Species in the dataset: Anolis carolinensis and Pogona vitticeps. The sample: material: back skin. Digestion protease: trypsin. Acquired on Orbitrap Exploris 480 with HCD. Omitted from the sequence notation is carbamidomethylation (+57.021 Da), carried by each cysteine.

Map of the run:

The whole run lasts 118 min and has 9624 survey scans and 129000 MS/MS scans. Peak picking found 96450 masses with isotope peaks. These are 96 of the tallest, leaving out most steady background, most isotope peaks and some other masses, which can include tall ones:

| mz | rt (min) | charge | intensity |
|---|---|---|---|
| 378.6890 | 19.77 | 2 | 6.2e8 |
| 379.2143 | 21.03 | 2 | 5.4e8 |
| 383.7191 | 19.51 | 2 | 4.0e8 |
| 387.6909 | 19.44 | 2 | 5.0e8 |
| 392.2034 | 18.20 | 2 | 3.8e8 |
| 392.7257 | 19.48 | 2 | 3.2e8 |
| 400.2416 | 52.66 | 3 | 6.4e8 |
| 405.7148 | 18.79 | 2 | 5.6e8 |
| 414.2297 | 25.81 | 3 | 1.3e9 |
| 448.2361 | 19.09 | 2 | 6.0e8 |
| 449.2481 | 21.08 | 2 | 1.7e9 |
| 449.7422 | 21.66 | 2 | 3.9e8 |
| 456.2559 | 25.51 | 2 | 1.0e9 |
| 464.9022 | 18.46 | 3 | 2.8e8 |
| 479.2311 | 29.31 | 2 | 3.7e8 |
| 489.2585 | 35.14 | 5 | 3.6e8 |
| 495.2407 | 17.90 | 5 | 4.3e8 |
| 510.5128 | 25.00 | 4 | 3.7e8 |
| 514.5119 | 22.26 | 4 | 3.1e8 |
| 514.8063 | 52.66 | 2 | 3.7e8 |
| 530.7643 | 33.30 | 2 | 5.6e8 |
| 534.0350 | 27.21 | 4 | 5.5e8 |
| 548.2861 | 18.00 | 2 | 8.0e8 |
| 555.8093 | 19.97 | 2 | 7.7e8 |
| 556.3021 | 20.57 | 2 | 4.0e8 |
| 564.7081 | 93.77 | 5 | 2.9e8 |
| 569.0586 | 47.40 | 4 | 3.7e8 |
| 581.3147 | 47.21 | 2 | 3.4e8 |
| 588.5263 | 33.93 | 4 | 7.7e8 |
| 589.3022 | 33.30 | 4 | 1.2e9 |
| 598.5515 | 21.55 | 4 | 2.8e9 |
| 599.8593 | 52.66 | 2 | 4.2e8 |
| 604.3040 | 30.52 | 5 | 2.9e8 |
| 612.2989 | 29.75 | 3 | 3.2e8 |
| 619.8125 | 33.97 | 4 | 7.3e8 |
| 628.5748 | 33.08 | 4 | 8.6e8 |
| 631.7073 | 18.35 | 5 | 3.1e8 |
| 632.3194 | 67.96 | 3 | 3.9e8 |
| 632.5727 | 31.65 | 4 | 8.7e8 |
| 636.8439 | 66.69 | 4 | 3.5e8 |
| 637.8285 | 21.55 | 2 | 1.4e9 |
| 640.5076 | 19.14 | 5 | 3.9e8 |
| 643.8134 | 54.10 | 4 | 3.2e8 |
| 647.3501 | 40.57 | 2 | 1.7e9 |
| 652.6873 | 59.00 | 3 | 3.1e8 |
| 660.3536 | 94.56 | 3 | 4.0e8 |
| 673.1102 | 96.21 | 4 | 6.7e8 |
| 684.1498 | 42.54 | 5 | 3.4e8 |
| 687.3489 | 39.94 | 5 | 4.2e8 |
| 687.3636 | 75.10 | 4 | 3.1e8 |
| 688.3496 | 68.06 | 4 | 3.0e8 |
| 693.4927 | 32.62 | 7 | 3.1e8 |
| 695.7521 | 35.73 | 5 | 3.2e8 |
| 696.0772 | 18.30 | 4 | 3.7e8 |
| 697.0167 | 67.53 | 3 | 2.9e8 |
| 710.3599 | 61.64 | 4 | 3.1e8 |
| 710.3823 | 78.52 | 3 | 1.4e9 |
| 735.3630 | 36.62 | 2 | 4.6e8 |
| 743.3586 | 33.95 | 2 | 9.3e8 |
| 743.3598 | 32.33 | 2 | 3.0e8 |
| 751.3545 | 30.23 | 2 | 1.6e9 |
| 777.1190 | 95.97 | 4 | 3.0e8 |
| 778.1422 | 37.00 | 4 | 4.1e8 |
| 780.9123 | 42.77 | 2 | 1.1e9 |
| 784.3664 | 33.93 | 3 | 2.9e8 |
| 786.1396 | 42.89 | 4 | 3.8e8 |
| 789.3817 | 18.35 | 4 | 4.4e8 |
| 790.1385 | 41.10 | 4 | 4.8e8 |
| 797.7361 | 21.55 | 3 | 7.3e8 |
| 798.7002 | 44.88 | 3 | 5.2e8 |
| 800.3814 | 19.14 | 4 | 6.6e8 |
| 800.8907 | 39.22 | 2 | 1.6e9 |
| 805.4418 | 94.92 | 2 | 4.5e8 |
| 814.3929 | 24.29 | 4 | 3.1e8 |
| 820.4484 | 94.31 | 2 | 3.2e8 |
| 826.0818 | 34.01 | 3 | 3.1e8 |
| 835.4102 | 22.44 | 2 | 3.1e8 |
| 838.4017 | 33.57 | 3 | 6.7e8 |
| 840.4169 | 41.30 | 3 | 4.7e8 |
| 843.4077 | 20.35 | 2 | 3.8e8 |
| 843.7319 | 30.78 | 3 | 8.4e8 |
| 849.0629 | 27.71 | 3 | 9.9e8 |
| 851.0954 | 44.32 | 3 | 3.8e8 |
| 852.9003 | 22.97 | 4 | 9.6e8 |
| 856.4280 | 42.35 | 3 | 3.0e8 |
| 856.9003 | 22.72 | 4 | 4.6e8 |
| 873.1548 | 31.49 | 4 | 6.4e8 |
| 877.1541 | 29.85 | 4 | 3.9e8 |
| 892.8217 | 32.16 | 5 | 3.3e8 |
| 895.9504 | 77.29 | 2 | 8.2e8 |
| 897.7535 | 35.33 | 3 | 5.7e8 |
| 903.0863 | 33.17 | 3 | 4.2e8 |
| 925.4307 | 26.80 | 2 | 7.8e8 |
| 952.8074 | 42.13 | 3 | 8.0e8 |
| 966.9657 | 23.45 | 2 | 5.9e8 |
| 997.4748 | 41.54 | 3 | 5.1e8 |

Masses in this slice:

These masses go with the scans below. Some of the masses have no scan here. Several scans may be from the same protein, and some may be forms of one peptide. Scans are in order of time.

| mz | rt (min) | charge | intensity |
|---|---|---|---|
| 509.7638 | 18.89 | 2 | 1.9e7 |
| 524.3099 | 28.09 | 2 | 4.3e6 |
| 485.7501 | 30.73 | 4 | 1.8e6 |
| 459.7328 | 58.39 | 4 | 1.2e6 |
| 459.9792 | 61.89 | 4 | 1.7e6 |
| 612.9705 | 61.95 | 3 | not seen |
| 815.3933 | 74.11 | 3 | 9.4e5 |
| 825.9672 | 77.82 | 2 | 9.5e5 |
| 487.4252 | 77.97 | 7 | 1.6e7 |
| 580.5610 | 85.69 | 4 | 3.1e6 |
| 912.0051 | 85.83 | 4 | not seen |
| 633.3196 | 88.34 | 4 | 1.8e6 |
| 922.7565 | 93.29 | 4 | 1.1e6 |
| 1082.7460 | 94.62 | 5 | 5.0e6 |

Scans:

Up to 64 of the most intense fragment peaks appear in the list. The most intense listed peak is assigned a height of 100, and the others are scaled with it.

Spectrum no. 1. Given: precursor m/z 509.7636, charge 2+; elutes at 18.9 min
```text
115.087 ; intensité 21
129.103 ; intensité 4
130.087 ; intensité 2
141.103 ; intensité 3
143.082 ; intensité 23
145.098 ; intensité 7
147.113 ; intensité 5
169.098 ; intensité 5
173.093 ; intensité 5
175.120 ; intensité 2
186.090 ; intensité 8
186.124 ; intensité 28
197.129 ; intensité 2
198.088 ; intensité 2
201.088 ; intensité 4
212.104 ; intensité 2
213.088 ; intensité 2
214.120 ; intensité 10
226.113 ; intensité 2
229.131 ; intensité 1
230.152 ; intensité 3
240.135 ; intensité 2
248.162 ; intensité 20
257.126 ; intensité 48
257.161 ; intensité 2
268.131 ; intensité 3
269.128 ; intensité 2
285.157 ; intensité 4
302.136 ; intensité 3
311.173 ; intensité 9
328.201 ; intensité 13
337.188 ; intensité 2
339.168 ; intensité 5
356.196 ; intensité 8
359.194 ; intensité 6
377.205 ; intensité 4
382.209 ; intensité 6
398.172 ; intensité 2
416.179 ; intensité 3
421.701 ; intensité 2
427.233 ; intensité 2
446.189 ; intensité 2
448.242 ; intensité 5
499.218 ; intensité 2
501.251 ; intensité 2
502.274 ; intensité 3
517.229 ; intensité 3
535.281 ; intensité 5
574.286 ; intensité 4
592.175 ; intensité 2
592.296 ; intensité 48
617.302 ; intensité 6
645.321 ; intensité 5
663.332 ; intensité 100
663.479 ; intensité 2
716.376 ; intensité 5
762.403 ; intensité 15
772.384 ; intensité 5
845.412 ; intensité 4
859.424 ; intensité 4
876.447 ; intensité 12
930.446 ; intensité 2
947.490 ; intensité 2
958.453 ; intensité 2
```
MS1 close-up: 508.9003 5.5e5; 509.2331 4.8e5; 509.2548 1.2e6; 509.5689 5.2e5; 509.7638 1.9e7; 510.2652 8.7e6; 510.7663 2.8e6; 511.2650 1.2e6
Peptide call: AANVAGSAETK 99%
From: Titin (TTN, A0ABM5EUM0)
Assignments:
* 115.087 = a2
* 129.103 = y1-H2O
* 130.087 = y1-NH3
* 143.082 = b2
* 147.113 = y1
* 173.093 = int. AE-CO
* 186.090 = int. AN
* 186.124 = int. NV-CO
* 201.088 = int. AE
* 214.120 = int. NV
* 229.131 = a3
* 230.152 = y2-H2O
* 248.162 = y2
* 257.126 = b3
* 285.157 = int. ANV
* 302.136 = int. AET
* 328.201 = a4
* 339.168 = b4-NH3
* 356.196 = b4
* 359.194 = y3-H2O
* 377.205 = y3
* 427.233 = b5
* 448.242 = y4
* 501.251 = prec-NH3++
* 535.281 = y5
* 574.286 = y6-H2O
* 592.296 = y6
* 645.321 = y7-H2O
* 663.332 = y7
* 762.403 = y8
* 859.424 = y9-NH3
* 876.447 = y9
* 947.490 = y10

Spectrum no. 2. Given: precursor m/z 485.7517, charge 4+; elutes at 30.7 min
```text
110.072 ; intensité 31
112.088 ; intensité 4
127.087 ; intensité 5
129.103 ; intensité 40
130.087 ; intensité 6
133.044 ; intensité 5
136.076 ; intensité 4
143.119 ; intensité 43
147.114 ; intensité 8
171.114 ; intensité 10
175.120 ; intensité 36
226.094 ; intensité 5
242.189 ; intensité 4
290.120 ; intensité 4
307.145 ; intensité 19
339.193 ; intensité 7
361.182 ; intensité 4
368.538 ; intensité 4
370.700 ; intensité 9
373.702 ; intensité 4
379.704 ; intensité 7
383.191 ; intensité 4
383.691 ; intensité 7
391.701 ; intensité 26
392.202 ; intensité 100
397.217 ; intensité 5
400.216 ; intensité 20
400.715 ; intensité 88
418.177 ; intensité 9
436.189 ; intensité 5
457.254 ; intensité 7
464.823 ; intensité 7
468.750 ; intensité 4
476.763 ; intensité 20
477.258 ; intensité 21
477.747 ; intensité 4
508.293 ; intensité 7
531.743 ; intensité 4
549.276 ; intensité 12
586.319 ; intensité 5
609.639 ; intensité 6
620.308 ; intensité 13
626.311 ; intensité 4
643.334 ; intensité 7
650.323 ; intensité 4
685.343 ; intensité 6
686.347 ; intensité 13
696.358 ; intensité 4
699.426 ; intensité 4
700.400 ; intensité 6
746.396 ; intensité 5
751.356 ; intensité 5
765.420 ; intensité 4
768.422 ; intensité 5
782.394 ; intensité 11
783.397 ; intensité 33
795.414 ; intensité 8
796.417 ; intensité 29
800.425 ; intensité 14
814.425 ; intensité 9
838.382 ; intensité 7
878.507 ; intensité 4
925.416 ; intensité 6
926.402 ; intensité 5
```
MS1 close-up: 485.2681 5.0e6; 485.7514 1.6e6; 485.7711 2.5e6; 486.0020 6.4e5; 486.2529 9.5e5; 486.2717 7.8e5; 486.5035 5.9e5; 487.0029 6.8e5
Peptide call: LKETHGVLHSSMALECK 99%
From: Titin (TTN, A0ABM5EUM0)
Assignments:
* 110.072 = immonium H
* 129.103 = y1-H2O
* 130.087 = y1-NH3
* 133.044 = immonium C(cam)
* 147.114 = y1
* 242.189 = b2
* 290.120 = y2-NH3
* 307.145 = y2
* 339.193 = b9+++
* 397.217 = b11+++
* 418.177 = y3-H2O
* 436.189 = y3
* 508.293 = b9++
* 531.743 = y9++
* 549.276 = y4
* 586.319 = b11-H2O++
* 609.639 = y16+++
* 620.308 = y5
* 696.358 = b13++
* 751.356 = y6
* 765.420 = b7
* 838.382 = y7
* 878.507 = b8
* 925.416 = y8

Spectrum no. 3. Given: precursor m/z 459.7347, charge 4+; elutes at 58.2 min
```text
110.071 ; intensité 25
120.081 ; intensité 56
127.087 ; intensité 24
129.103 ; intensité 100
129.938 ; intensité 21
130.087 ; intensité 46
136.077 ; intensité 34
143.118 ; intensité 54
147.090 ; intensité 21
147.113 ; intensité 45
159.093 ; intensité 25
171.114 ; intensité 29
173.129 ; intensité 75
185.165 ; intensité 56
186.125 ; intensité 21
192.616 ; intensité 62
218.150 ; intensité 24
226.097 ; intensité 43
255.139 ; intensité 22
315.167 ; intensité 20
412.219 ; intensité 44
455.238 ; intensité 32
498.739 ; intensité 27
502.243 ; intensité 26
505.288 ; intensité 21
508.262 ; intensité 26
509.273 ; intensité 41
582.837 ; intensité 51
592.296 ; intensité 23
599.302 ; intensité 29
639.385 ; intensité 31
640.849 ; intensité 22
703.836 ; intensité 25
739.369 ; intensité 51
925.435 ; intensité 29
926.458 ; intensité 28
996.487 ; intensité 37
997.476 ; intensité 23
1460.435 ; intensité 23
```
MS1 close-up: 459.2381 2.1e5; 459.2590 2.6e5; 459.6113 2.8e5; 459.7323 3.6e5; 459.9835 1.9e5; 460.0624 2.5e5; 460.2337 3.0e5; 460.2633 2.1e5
Peptide call: VAGSPPMTVAWFHNGHK 99%
From: Titin (TTN, A0ABM5EUM0)
Assignments:
* 110.071 = immonium H
* 120.081 = immonium F
* 129.103 = y1-H2O
* 130.087 = y1-NH3
* 143.118 = a2
* 147.113 = y1
* 159.093 = immonium W
* 171.114 = b2
* 315.167 = b4
* 412.219 = b5
* 455.238 = y4
* 498.739 = y8++
* 509.273 = b6
* 592.296 = y5
* 703.836 = y12-H2O++
* 739.369 = y6
* 925.435 = y7
* 996.487 = y8

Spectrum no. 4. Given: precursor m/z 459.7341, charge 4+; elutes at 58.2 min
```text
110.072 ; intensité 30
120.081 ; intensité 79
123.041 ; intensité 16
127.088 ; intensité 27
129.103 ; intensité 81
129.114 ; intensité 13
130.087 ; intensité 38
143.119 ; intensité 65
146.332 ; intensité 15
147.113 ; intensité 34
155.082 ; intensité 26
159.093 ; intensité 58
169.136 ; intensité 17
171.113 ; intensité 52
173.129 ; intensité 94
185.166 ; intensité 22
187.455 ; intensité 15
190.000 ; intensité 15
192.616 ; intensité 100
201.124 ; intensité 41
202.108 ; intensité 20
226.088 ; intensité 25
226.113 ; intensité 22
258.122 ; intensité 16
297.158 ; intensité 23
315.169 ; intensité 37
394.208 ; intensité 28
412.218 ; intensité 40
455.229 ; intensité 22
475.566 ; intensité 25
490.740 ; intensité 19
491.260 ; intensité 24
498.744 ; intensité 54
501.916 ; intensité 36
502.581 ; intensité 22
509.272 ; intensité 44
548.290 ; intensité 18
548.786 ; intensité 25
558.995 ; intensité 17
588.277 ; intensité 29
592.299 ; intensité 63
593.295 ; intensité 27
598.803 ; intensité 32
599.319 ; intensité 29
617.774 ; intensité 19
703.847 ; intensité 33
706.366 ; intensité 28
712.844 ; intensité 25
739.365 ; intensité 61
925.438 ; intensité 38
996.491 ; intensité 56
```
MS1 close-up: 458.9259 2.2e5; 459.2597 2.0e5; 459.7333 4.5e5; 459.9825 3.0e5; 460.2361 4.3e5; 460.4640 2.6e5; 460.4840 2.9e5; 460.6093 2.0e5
The same precursor as scan 3 and at about the same time. Recurring here: scan 3's b6, y1, y4, y5, y6, y7, y8 and y8++.
Peptide call: VAGSPPMTVAWFHNGHK 99%
From: Titin (TTN, A0ABM5EUM0)
Assignments:
* 110.072 = immonium H
* 120.081 = immonium F
* 129.103 = y1-H2O
* 130.087 = y1-NH3
* 143.119 = a2
* 147.113 = y1
* 159.093 = immonium W
* 171.113 = b2
* 173.129 = int. TV-CO
* 201.124 = int. TV
* 258.122 = int. AW
* 297.158 = b4-H2O
* 315.169 = b4
* 394.208 = b5-H2O
* 412.218 = b5
* 455.229 = y4
* 475.566 = y12+++
* 491.260 = b6-H2O
* 498.744 = y8++
* 509.272 = b6
* 592.299 = y5
* 598.803 = y10++
* 703.847 = y12-H2O++
* 712.844 = y12++
* 739.365 = y6
* 925.438 = y7
* 996.491 = y8

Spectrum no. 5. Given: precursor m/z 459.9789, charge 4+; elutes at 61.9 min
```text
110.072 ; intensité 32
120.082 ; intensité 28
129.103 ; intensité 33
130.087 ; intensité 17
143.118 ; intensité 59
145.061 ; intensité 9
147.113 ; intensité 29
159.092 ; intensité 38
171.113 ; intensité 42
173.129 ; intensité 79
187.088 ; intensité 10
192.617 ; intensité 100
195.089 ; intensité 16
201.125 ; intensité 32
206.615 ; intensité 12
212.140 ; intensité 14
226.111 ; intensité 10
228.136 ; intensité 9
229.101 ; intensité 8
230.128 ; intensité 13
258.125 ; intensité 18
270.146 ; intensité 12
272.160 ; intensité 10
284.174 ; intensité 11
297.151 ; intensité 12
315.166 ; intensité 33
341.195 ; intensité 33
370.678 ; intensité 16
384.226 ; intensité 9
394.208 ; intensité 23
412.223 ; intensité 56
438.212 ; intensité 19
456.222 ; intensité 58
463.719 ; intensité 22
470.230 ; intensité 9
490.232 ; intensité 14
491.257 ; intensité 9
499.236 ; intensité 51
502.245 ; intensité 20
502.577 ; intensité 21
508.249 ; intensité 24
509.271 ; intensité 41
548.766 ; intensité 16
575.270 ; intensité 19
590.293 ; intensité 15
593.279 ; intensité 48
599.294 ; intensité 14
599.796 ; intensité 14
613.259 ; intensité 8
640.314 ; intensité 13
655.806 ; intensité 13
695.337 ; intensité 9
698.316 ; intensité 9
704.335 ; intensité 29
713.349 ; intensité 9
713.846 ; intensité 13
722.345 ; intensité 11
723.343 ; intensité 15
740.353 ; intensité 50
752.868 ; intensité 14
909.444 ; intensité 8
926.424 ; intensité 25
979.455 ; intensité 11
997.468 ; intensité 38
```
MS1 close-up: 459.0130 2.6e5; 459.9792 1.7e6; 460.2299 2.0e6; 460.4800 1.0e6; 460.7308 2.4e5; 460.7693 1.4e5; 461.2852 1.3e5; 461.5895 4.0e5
Against scan 3, the neutral mass is about 0.98 Da heavier. The peaks in common include that scan's b2, b4, b5, b6 and y1. Moved by the same mass: scan 3's y4 to 456.222, y5 to 593.279, y6 to 740.353, y7 to 926.424, y8 to 997.468.
Peptide call: VAGSPPMTVAWFHN[+0.9840]GHK 99%
From: Titin (TTN, A0ABM5EUM0)
Assignments:
* 110.072 = immonium H
* 120.082 = immonium F
* 129.103 = y1-H2O
* 130.087 = y1-NH3
* 143.118 = a2
* 145.061 = int. GS
* 147.113 = y1
* 159.092 = immonium W
* 171.113 = b2
* 173.129 = int. TV-CO
* 195.089 = int. GH
* 201.125 = int. TV
* 228.136 = b3
* 229.101 = int. PM
* 230.128 = int. AW-CO
* 258.125 = int. AW
* 272.160 = int. TVA
* 284.174 = y2
* 297.151 = b4-H2O
* 315.166 = b4
* 341.195 = y3
* 370.678 = y6++
* 384.226 = a5
* 394.208 = b5-H2O
* 412.223 = b5
* 438.212 = y4-H2O
* 456.222 = y4
* 463.719 = y7++
* 491.257 = b6-H2O
* 499.236 = y8++
* 508.249 = y13+++
* 509.271 = b6
* 548.766 = y9++
* 590.293 = y10-H2O++
* 593.279 = y5
* 599.294 = y10++
* 599.796 = y10++ isotope
* 640.314 = b7
* 655.806 = y11-H2O++
* 704.335 = y12-H2O++
* 713.349 = y12++
* 713.846 = y12++ isotope
* 723.343 = b8-H2O
* 740.353 = y6
* 752.868 = y13-H2O++
* 926.424 = y7
* 997.468 = y8

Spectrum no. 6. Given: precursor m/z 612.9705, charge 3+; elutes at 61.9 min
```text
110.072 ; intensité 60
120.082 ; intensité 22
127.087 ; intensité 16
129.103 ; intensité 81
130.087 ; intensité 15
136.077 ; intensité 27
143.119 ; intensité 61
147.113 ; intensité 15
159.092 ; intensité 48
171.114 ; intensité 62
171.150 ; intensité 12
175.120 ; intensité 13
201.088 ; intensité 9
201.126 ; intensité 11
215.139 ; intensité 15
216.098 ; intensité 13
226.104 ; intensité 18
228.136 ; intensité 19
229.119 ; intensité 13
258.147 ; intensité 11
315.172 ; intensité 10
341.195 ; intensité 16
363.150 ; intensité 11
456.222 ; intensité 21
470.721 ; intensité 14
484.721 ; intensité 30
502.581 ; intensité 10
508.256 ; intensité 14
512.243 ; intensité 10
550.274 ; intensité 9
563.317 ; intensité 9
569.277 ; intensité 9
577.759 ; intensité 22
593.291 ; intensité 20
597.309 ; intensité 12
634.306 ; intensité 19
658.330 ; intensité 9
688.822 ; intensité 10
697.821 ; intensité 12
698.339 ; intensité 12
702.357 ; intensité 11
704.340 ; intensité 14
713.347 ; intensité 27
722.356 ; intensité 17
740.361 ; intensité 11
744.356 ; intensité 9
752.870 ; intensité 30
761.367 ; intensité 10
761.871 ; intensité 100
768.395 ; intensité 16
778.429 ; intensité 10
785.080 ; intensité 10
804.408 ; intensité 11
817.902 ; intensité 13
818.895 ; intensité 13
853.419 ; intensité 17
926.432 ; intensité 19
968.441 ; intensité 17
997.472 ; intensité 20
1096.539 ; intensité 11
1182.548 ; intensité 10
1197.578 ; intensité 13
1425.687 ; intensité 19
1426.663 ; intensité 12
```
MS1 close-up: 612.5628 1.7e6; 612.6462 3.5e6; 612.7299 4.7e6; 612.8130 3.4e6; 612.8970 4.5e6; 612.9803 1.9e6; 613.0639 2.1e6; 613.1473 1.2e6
Same neutral mass as scan 5, in a different charge state and at about the same time. The peaks in common include scan 5's y1, y3, y4, y5, y6, y7, y8 and y12++.
Peptide call: VAGSPPMTVAWFHN[+0.9840]GHK 99%
From: Titin (TTN, A0ABM5EUM0)
Assignments:
* 110.072 = immonium H
* 120.082 = immonium F
* 129.103 = y1-H2O
* 130.087 = y1-NH3
* 143.119 = a2
* 147.113 = y1
* 159.092 = immonium W
* 171.114 = b2
* 201.126 = int. TV
* 216.098 = int. AGS
* 228.136 = b3
* 315.172 = b4
* 341.195 = y3
* 456.222 = y4
* 593.291 = y5
* 597.309 = int. PPMTVA
* 704.340 = y12-H2O++
* 713.347 = y12++
* 740.361 = y6
* 752.870 = y13-H2O++
* 761.871 = y13++
* 926.432 = y7
* 997.472 = y8
* 1096.539 = y9
* 1197.578 = y10
* 1425.687 = y12

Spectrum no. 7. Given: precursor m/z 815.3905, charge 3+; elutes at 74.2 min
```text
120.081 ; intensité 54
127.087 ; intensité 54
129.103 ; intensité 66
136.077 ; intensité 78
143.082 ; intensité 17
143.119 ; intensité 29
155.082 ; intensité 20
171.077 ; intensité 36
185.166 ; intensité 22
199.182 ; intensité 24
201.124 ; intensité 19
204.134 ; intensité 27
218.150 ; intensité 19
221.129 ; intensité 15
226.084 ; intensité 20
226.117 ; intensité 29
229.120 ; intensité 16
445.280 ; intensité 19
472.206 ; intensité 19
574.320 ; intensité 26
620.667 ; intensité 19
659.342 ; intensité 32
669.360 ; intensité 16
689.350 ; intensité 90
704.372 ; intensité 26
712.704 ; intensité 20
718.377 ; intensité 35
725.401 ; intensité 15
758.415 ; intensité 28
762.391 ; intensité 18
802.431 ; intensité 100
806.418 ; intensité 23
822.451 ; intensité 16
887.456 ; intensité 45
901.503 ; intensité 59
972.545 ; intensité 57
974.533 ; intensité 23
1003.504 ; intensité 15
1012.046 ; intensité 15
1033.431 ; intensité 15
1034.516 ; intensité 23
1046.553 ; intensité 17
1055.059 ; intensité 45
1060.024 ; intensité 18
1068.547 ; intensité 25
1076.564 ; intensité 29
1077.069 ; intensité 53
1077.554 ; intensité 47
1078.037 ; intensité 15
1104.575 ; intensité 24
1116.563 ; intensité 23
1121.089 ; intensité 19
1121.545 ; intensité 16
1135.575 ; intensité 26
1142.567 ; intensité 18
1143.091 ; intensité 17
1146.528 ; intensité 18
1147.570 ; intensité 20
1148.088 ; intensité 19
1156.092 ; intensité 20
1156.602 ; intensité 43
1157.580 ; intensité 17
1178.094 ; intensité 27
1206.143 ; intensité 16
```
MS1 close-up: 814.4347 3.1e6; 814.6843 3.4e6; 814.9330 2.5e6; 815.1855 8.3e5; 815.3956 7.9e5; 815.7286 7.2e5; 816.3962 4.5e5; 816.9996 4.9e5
Peptide call: ILDSESEDSGLYTFEVQNNVGK 90%
From: Titin (TTN, A0ABM5EUM0)
Assignments:
* 120.081 = immonium F
* 129.103 = y1-H2O
* 136.077 = immonium Y
* 199.182 = a2
* 204.134 = y2
* 659.342 = y6
* 758.415 = y7
* 887.456 = y8
* 1033.431 = b10
* 1034.516 = y9
* 1135.575 = y10
* 1146.528 = b11

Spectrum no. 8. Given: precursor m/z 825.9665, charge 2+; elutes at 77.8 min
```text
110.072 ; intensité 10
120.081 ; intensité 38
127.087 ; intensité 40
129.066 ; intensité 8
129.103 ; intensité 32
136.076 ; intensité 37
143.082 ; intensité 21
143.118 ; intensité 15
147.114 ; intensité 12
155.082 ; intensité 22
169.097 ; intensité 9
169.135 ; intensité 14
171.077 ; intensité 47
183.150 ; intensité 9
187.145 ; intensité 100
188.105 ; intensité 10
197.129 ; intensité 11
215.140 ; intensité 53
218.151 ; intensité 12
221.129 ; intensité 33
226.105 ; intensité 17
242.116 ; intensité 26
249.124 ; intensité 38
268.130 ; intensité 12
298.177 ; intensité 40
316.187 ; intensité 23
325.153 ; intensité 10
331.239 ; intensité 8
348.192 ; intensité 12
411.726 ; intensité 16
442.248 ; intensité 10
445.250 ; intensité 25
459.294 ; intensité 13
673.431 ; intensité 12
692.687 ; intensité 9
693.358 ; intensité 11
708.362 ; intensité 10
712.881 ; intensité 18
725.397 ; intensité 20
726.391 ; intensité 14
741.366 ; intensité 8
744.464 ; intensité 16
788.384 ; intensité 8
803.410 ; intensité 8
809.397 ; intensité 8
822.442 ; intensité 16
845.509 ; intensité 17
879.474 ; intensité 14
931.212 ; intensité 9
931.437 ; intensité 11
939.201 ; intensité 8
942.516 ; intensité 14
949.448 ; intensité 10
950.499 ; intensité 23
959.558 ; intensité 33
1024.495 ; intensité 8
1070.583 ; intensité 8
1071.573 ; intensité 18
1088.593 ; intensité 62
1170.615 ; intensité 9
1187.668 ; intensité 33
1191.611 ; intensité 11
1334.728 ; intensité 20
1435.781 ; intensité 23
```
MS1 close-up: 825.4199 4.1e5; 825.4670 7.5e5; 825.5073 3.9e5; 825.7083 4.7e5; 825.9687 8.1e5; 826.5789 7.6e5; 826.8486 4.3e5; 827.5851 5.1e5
Peptide call: TITFVENTATLQLAK isolated at M+1 99%
From: Titin (TTN, A0ABM5EUM0)
Assignments:
* 120.081 = immonium F
* 129.103 = y1-H2O
* 147.114 = y1
* 187.145 = a2
* 197.129 = b2-H2O
* 215.140 = b2
* 218.151 = y2
* 221.129 = int. TF-CO
* 249.124 = int. TF
* 298.177 = b3-H2O
* 316.187 = b3
* 331.239 = y3
* 348.192 = int. TFV
* 445.250 = b4-H2O
* 459.294 = y4
* 673.431 = y6
* 744.464 = y7
* 788.384 = b7-NH3
* 845.509 = y8
* 942.516 = y9-NH3
* 959.558 = y9
* 1070.583 = y10-H2O
* 1071.573 = y10-NH3
* 1088.593 = y10
* 1170.615 = y11-NH3
* 1187.668 = y11
* 1191.611 = b11
* 1334.728 = y12
* 1435.781 = y13

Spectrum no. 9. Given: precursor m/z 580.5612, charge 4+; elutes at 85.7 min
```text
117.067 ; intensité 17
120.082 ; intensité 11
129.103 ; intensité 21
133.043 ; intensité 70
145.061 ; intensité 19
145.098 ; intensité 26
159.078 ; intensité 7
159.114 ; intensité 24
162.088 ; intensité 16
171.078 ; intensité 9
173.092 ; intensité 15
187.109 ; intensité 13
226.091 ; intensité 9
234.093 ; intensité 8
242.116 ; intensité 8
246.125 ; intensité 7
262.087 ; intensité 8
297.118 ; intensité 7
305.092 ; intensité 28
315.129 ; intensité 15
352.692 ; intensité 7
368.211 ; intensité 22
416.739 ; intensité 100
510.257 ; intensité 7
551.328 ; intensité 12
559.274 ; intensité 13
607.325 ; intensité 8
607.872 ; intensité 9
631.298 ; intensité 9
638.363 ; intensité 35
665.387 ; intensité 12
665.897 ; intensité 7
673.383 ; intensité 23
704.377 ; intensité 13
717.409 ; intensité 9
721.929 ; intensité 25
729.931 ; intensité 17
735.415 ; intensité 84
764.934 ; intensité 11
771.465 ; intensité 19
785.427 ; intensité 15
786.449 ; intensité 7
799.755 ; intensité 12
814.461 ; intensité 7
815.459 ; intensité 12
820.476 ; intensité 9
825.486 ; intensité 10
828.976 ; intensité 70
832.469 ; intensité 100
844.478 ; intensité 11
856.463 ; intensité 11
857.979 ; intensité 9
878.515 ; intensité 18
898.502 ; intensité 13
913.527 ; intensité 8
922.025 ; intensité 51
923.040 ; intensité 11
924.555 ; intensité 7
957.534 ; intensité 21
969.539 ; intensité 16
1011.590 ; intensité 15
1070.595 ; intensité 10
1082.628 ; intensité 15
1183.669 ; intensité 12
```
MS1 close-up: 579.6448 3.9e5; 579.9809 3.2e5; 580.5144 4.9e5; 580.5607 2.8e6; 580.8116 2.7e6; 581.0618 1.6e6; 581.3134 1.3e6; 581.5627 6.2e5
Peptide call: SGCTASVDVLDRIIPPSFTRK 99%
From: Titin (TTN, A0ABM5EUM0)
Assignments:
* 117.067 = a2
* 120.082 = immonium F
* 129.103 = y1-H2O
* 133.043 = immonium C(cam)
* 145.061 = b2
* 145.098 = int. TA-CO
* 159.078 = int. AS
* 159.114 = int. SV-CO
* 173.092 = int. TA
* 187.109 = int. SV
* 234.093 = int. CT-CO
* 262.087 = int. CT
* 305.092 = b3
* 368.211 = y6++
* 416.739 = y7++
* 551.328 = y4
* 607.872 = y10++
* 631.298 = b12++
* 638.363 = y5
* 665.387 = y11++
* 717.409 = y6-H2O
* 721.929 = y12++
* 735.415 = y6
* 771.465 = y13++
* 814.461 = y7-H2O
* 828.976 = y14++
* 832.469 = y7
* 878.515 = y15++
* 922.025 = y16++

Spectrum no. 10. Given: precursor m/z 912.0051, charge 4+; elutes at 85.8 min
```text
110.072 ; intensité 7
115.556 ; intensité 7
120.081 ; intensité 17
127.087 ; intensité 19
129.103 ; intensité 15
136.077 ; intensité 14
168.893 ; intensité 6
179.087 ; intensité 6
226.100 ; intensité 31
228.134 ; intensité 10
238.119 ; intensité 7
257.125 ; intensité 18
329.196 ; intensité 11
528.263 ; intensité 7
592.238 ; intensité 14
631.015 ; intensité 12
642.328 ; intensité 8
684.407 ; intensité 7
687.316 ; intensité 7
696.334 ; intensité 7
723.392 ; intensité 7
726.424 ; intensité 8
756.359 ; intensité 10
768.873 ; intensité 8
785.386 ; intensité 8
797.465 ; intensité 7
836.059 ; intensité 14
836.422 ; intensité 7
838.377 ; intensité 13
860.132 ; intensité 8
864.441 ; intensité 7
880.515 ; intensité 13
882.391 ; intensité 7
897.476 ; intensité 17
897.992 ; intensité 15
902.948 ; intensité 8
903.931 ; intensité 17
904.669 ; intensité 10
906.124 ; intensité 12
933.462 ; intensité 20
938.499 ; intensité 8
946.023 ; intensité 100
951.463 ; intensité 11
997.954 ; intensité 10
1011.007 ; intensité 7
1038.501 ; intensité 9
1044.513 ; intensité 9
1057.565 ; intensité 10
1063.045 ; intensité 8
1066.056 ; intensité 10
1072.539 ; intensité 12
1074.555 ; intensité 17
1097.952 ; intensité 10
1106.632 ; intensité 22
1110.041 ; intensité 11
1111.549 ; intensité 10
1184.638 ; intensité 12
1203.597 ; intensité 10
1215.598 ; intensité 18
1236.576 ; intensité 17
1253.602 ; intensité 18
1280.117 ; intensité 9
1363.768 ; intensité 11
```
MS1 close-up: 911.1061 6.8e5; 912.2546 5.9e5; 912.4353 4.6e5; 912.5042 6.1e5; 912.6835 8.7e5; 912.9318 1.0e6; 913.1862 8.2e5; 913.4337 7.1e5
Peptide call: AANVAGSAETKAILTVQEPPSFVKEPEPVEILPGR 90%
From: Titin (TTN, A0ABM5EUM0)
Assignments:
* 120.081 = immonium F
* 228.134 = int. VAG
* 257.125 = b3
* 329.196 = y3
* 631.015 = y17+++
* 642.328 = b8
* 684.407 = y6
* 723.392 = y13-NH3++
* 880.515 = y8
* 897.476 = y16++
* 946.023 = y17++
* 1066.056 = y19-NH3++
* 1074.555 = y19++
* 1106.632 = y10
* 1184.638 = b13
* 1363.768 = y12

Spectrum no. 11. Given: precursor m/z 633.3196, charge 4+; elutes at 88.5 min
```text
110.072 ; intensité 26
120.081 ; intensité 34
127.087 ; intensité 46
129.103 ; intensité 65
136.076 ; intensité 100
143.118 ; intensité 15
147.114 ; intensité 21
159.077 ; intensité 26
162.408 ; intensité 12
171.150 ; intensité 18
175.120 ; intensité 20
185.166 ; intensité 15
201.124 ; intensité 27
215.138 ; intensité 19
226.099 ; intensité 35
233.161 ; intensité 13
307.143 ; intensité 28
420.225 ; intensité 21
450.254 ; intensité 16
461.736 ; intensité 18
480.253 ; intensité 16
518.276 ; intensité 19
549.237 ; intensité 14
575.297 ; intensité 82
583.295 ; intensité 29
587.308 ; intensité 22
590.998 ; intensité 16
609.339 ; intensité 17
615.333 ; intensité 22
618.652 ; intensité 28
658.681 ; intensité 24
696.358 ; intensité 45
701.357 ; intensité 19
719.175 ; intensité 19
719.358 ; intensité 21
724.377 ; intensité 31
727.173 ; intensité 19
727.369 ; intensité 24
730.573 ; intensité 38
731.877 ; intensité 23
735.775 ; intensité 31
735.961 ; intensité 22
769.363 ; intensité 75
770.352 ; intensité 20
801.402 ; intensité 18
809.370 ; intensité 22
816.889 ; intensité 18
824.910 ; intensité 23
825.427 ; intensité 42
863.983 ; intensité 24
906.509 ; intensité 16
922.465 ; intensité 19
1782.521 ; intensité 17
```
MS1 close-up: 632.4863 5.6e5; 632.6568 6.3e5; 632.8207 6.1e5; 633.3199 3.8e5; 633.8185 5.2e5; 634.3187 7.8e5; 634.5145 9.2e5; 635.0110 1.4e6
Peptide call: NYHASVHILNIEAADIGEYLCK 99%
From: Titin (TTN, A0ABM5EUM0)
Assignments:
* 110.072 = immonium H
* 129.103 = y1-H2O
* 136.076 = immonium Y
* 147.114 = y1
* 307.143 = y2
* 420.225 = y3
* 461.736 = b8++
* 518.276 = b9++
* 575.297 = b10++
* 583.295 = y4
* 696.358 = b12++
* 731.877 = b13++
* 769.363 = y6
* 809.370 = b7
* 824.910 = b15++
* 922.465 = b8

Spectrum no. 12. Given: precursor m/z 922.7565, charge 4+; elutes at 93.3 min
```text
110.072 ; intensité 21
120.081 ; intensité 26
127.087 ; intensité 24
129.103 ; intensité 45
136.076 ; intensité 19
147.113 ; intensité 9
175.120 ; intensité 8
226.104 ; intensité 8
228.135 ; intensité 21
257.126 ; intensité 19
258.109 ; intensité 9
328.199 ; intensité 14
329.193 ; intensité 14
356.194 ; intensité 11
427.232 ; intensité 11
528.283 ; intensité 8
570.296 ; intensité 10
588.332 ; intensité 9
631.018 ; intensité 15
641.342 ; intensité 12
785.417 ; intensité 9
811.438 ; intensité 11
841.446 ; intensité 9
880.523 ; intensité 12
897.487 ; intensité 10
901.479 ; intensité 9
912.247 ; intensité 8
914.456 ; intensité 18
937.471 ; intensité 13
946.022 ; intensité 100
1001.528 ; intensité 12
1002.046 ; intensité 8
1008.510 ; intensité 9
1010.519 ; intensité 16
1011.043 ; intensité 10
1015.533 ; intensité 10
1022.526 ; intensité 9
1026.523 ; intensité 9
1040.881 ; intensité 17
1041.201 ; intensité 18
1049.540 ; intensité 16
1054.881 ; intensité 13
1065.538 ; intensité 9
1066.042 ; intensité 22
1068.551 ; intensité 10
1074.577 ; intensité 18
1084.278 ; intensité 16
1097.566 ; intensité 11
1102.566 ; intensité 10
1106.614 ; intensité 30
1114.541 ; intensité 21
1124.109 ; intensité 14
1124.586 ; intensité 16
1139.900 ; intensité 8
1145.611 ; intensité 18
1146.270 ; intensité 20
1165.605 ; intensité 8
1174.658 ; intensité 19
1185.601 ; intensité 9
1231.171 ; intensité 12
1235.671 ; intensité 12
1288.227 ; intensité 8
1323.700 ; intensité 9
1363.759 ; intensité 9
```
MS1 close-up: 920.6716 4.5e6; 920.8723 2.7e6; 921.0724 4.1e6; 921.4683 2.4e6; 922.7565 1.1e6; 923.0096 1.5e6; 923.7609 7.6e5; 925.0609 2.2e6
Peptide call: no confident match

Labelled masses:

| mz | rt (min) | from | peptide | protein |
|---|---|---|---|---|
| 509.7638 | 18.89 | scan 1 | AANVAGSAETK | TTN |
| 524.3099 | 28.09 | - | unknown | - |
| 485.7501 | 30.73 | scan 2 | LKETHGVLHSSMALECK | TTN |
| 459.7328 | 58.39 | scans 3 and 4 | VAGSPPMTVAWFHNGHK | TTN |
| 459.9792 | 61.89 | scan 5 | VAGSPPMTVAWFHN[+0.9840]GHK | TTN |
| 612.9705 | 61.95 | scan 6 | VAGSPPMTVAWFHN[+0.9840]GHK | TTN |
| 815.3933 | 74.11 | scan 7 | ILDSESEDSGLYTFEVQNNVGK | TTN |
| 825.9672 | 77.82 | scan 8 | TITFVENTATLQLAK isolated at M+1 | TTN |
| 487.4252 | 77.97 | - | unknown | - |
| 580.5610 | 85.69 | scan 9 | SGCTASVDVLDRIIPPSFTRK | TTN |
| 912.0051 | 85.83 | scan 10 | AANVAGSAETKAILTVQEPPSFVKEPEPVEILPGR | TTN |
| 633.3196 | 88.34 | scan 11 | NYHASVHILNIEAADIGEYLCK | TTN |
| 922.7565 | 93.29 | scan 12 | unknown | - |
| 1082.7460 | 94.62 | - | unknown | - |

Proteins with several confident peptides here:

- Scans 1, 2, 3, 4, 5, 6, 7, 8, 9, 10 and 11: 8 peptides of Titin (TTN, A0ABM5EUM0). These scans cover residues 6763-6784, 6851-6865, 6956-7032 and 7067-7101 of its 35318 residues.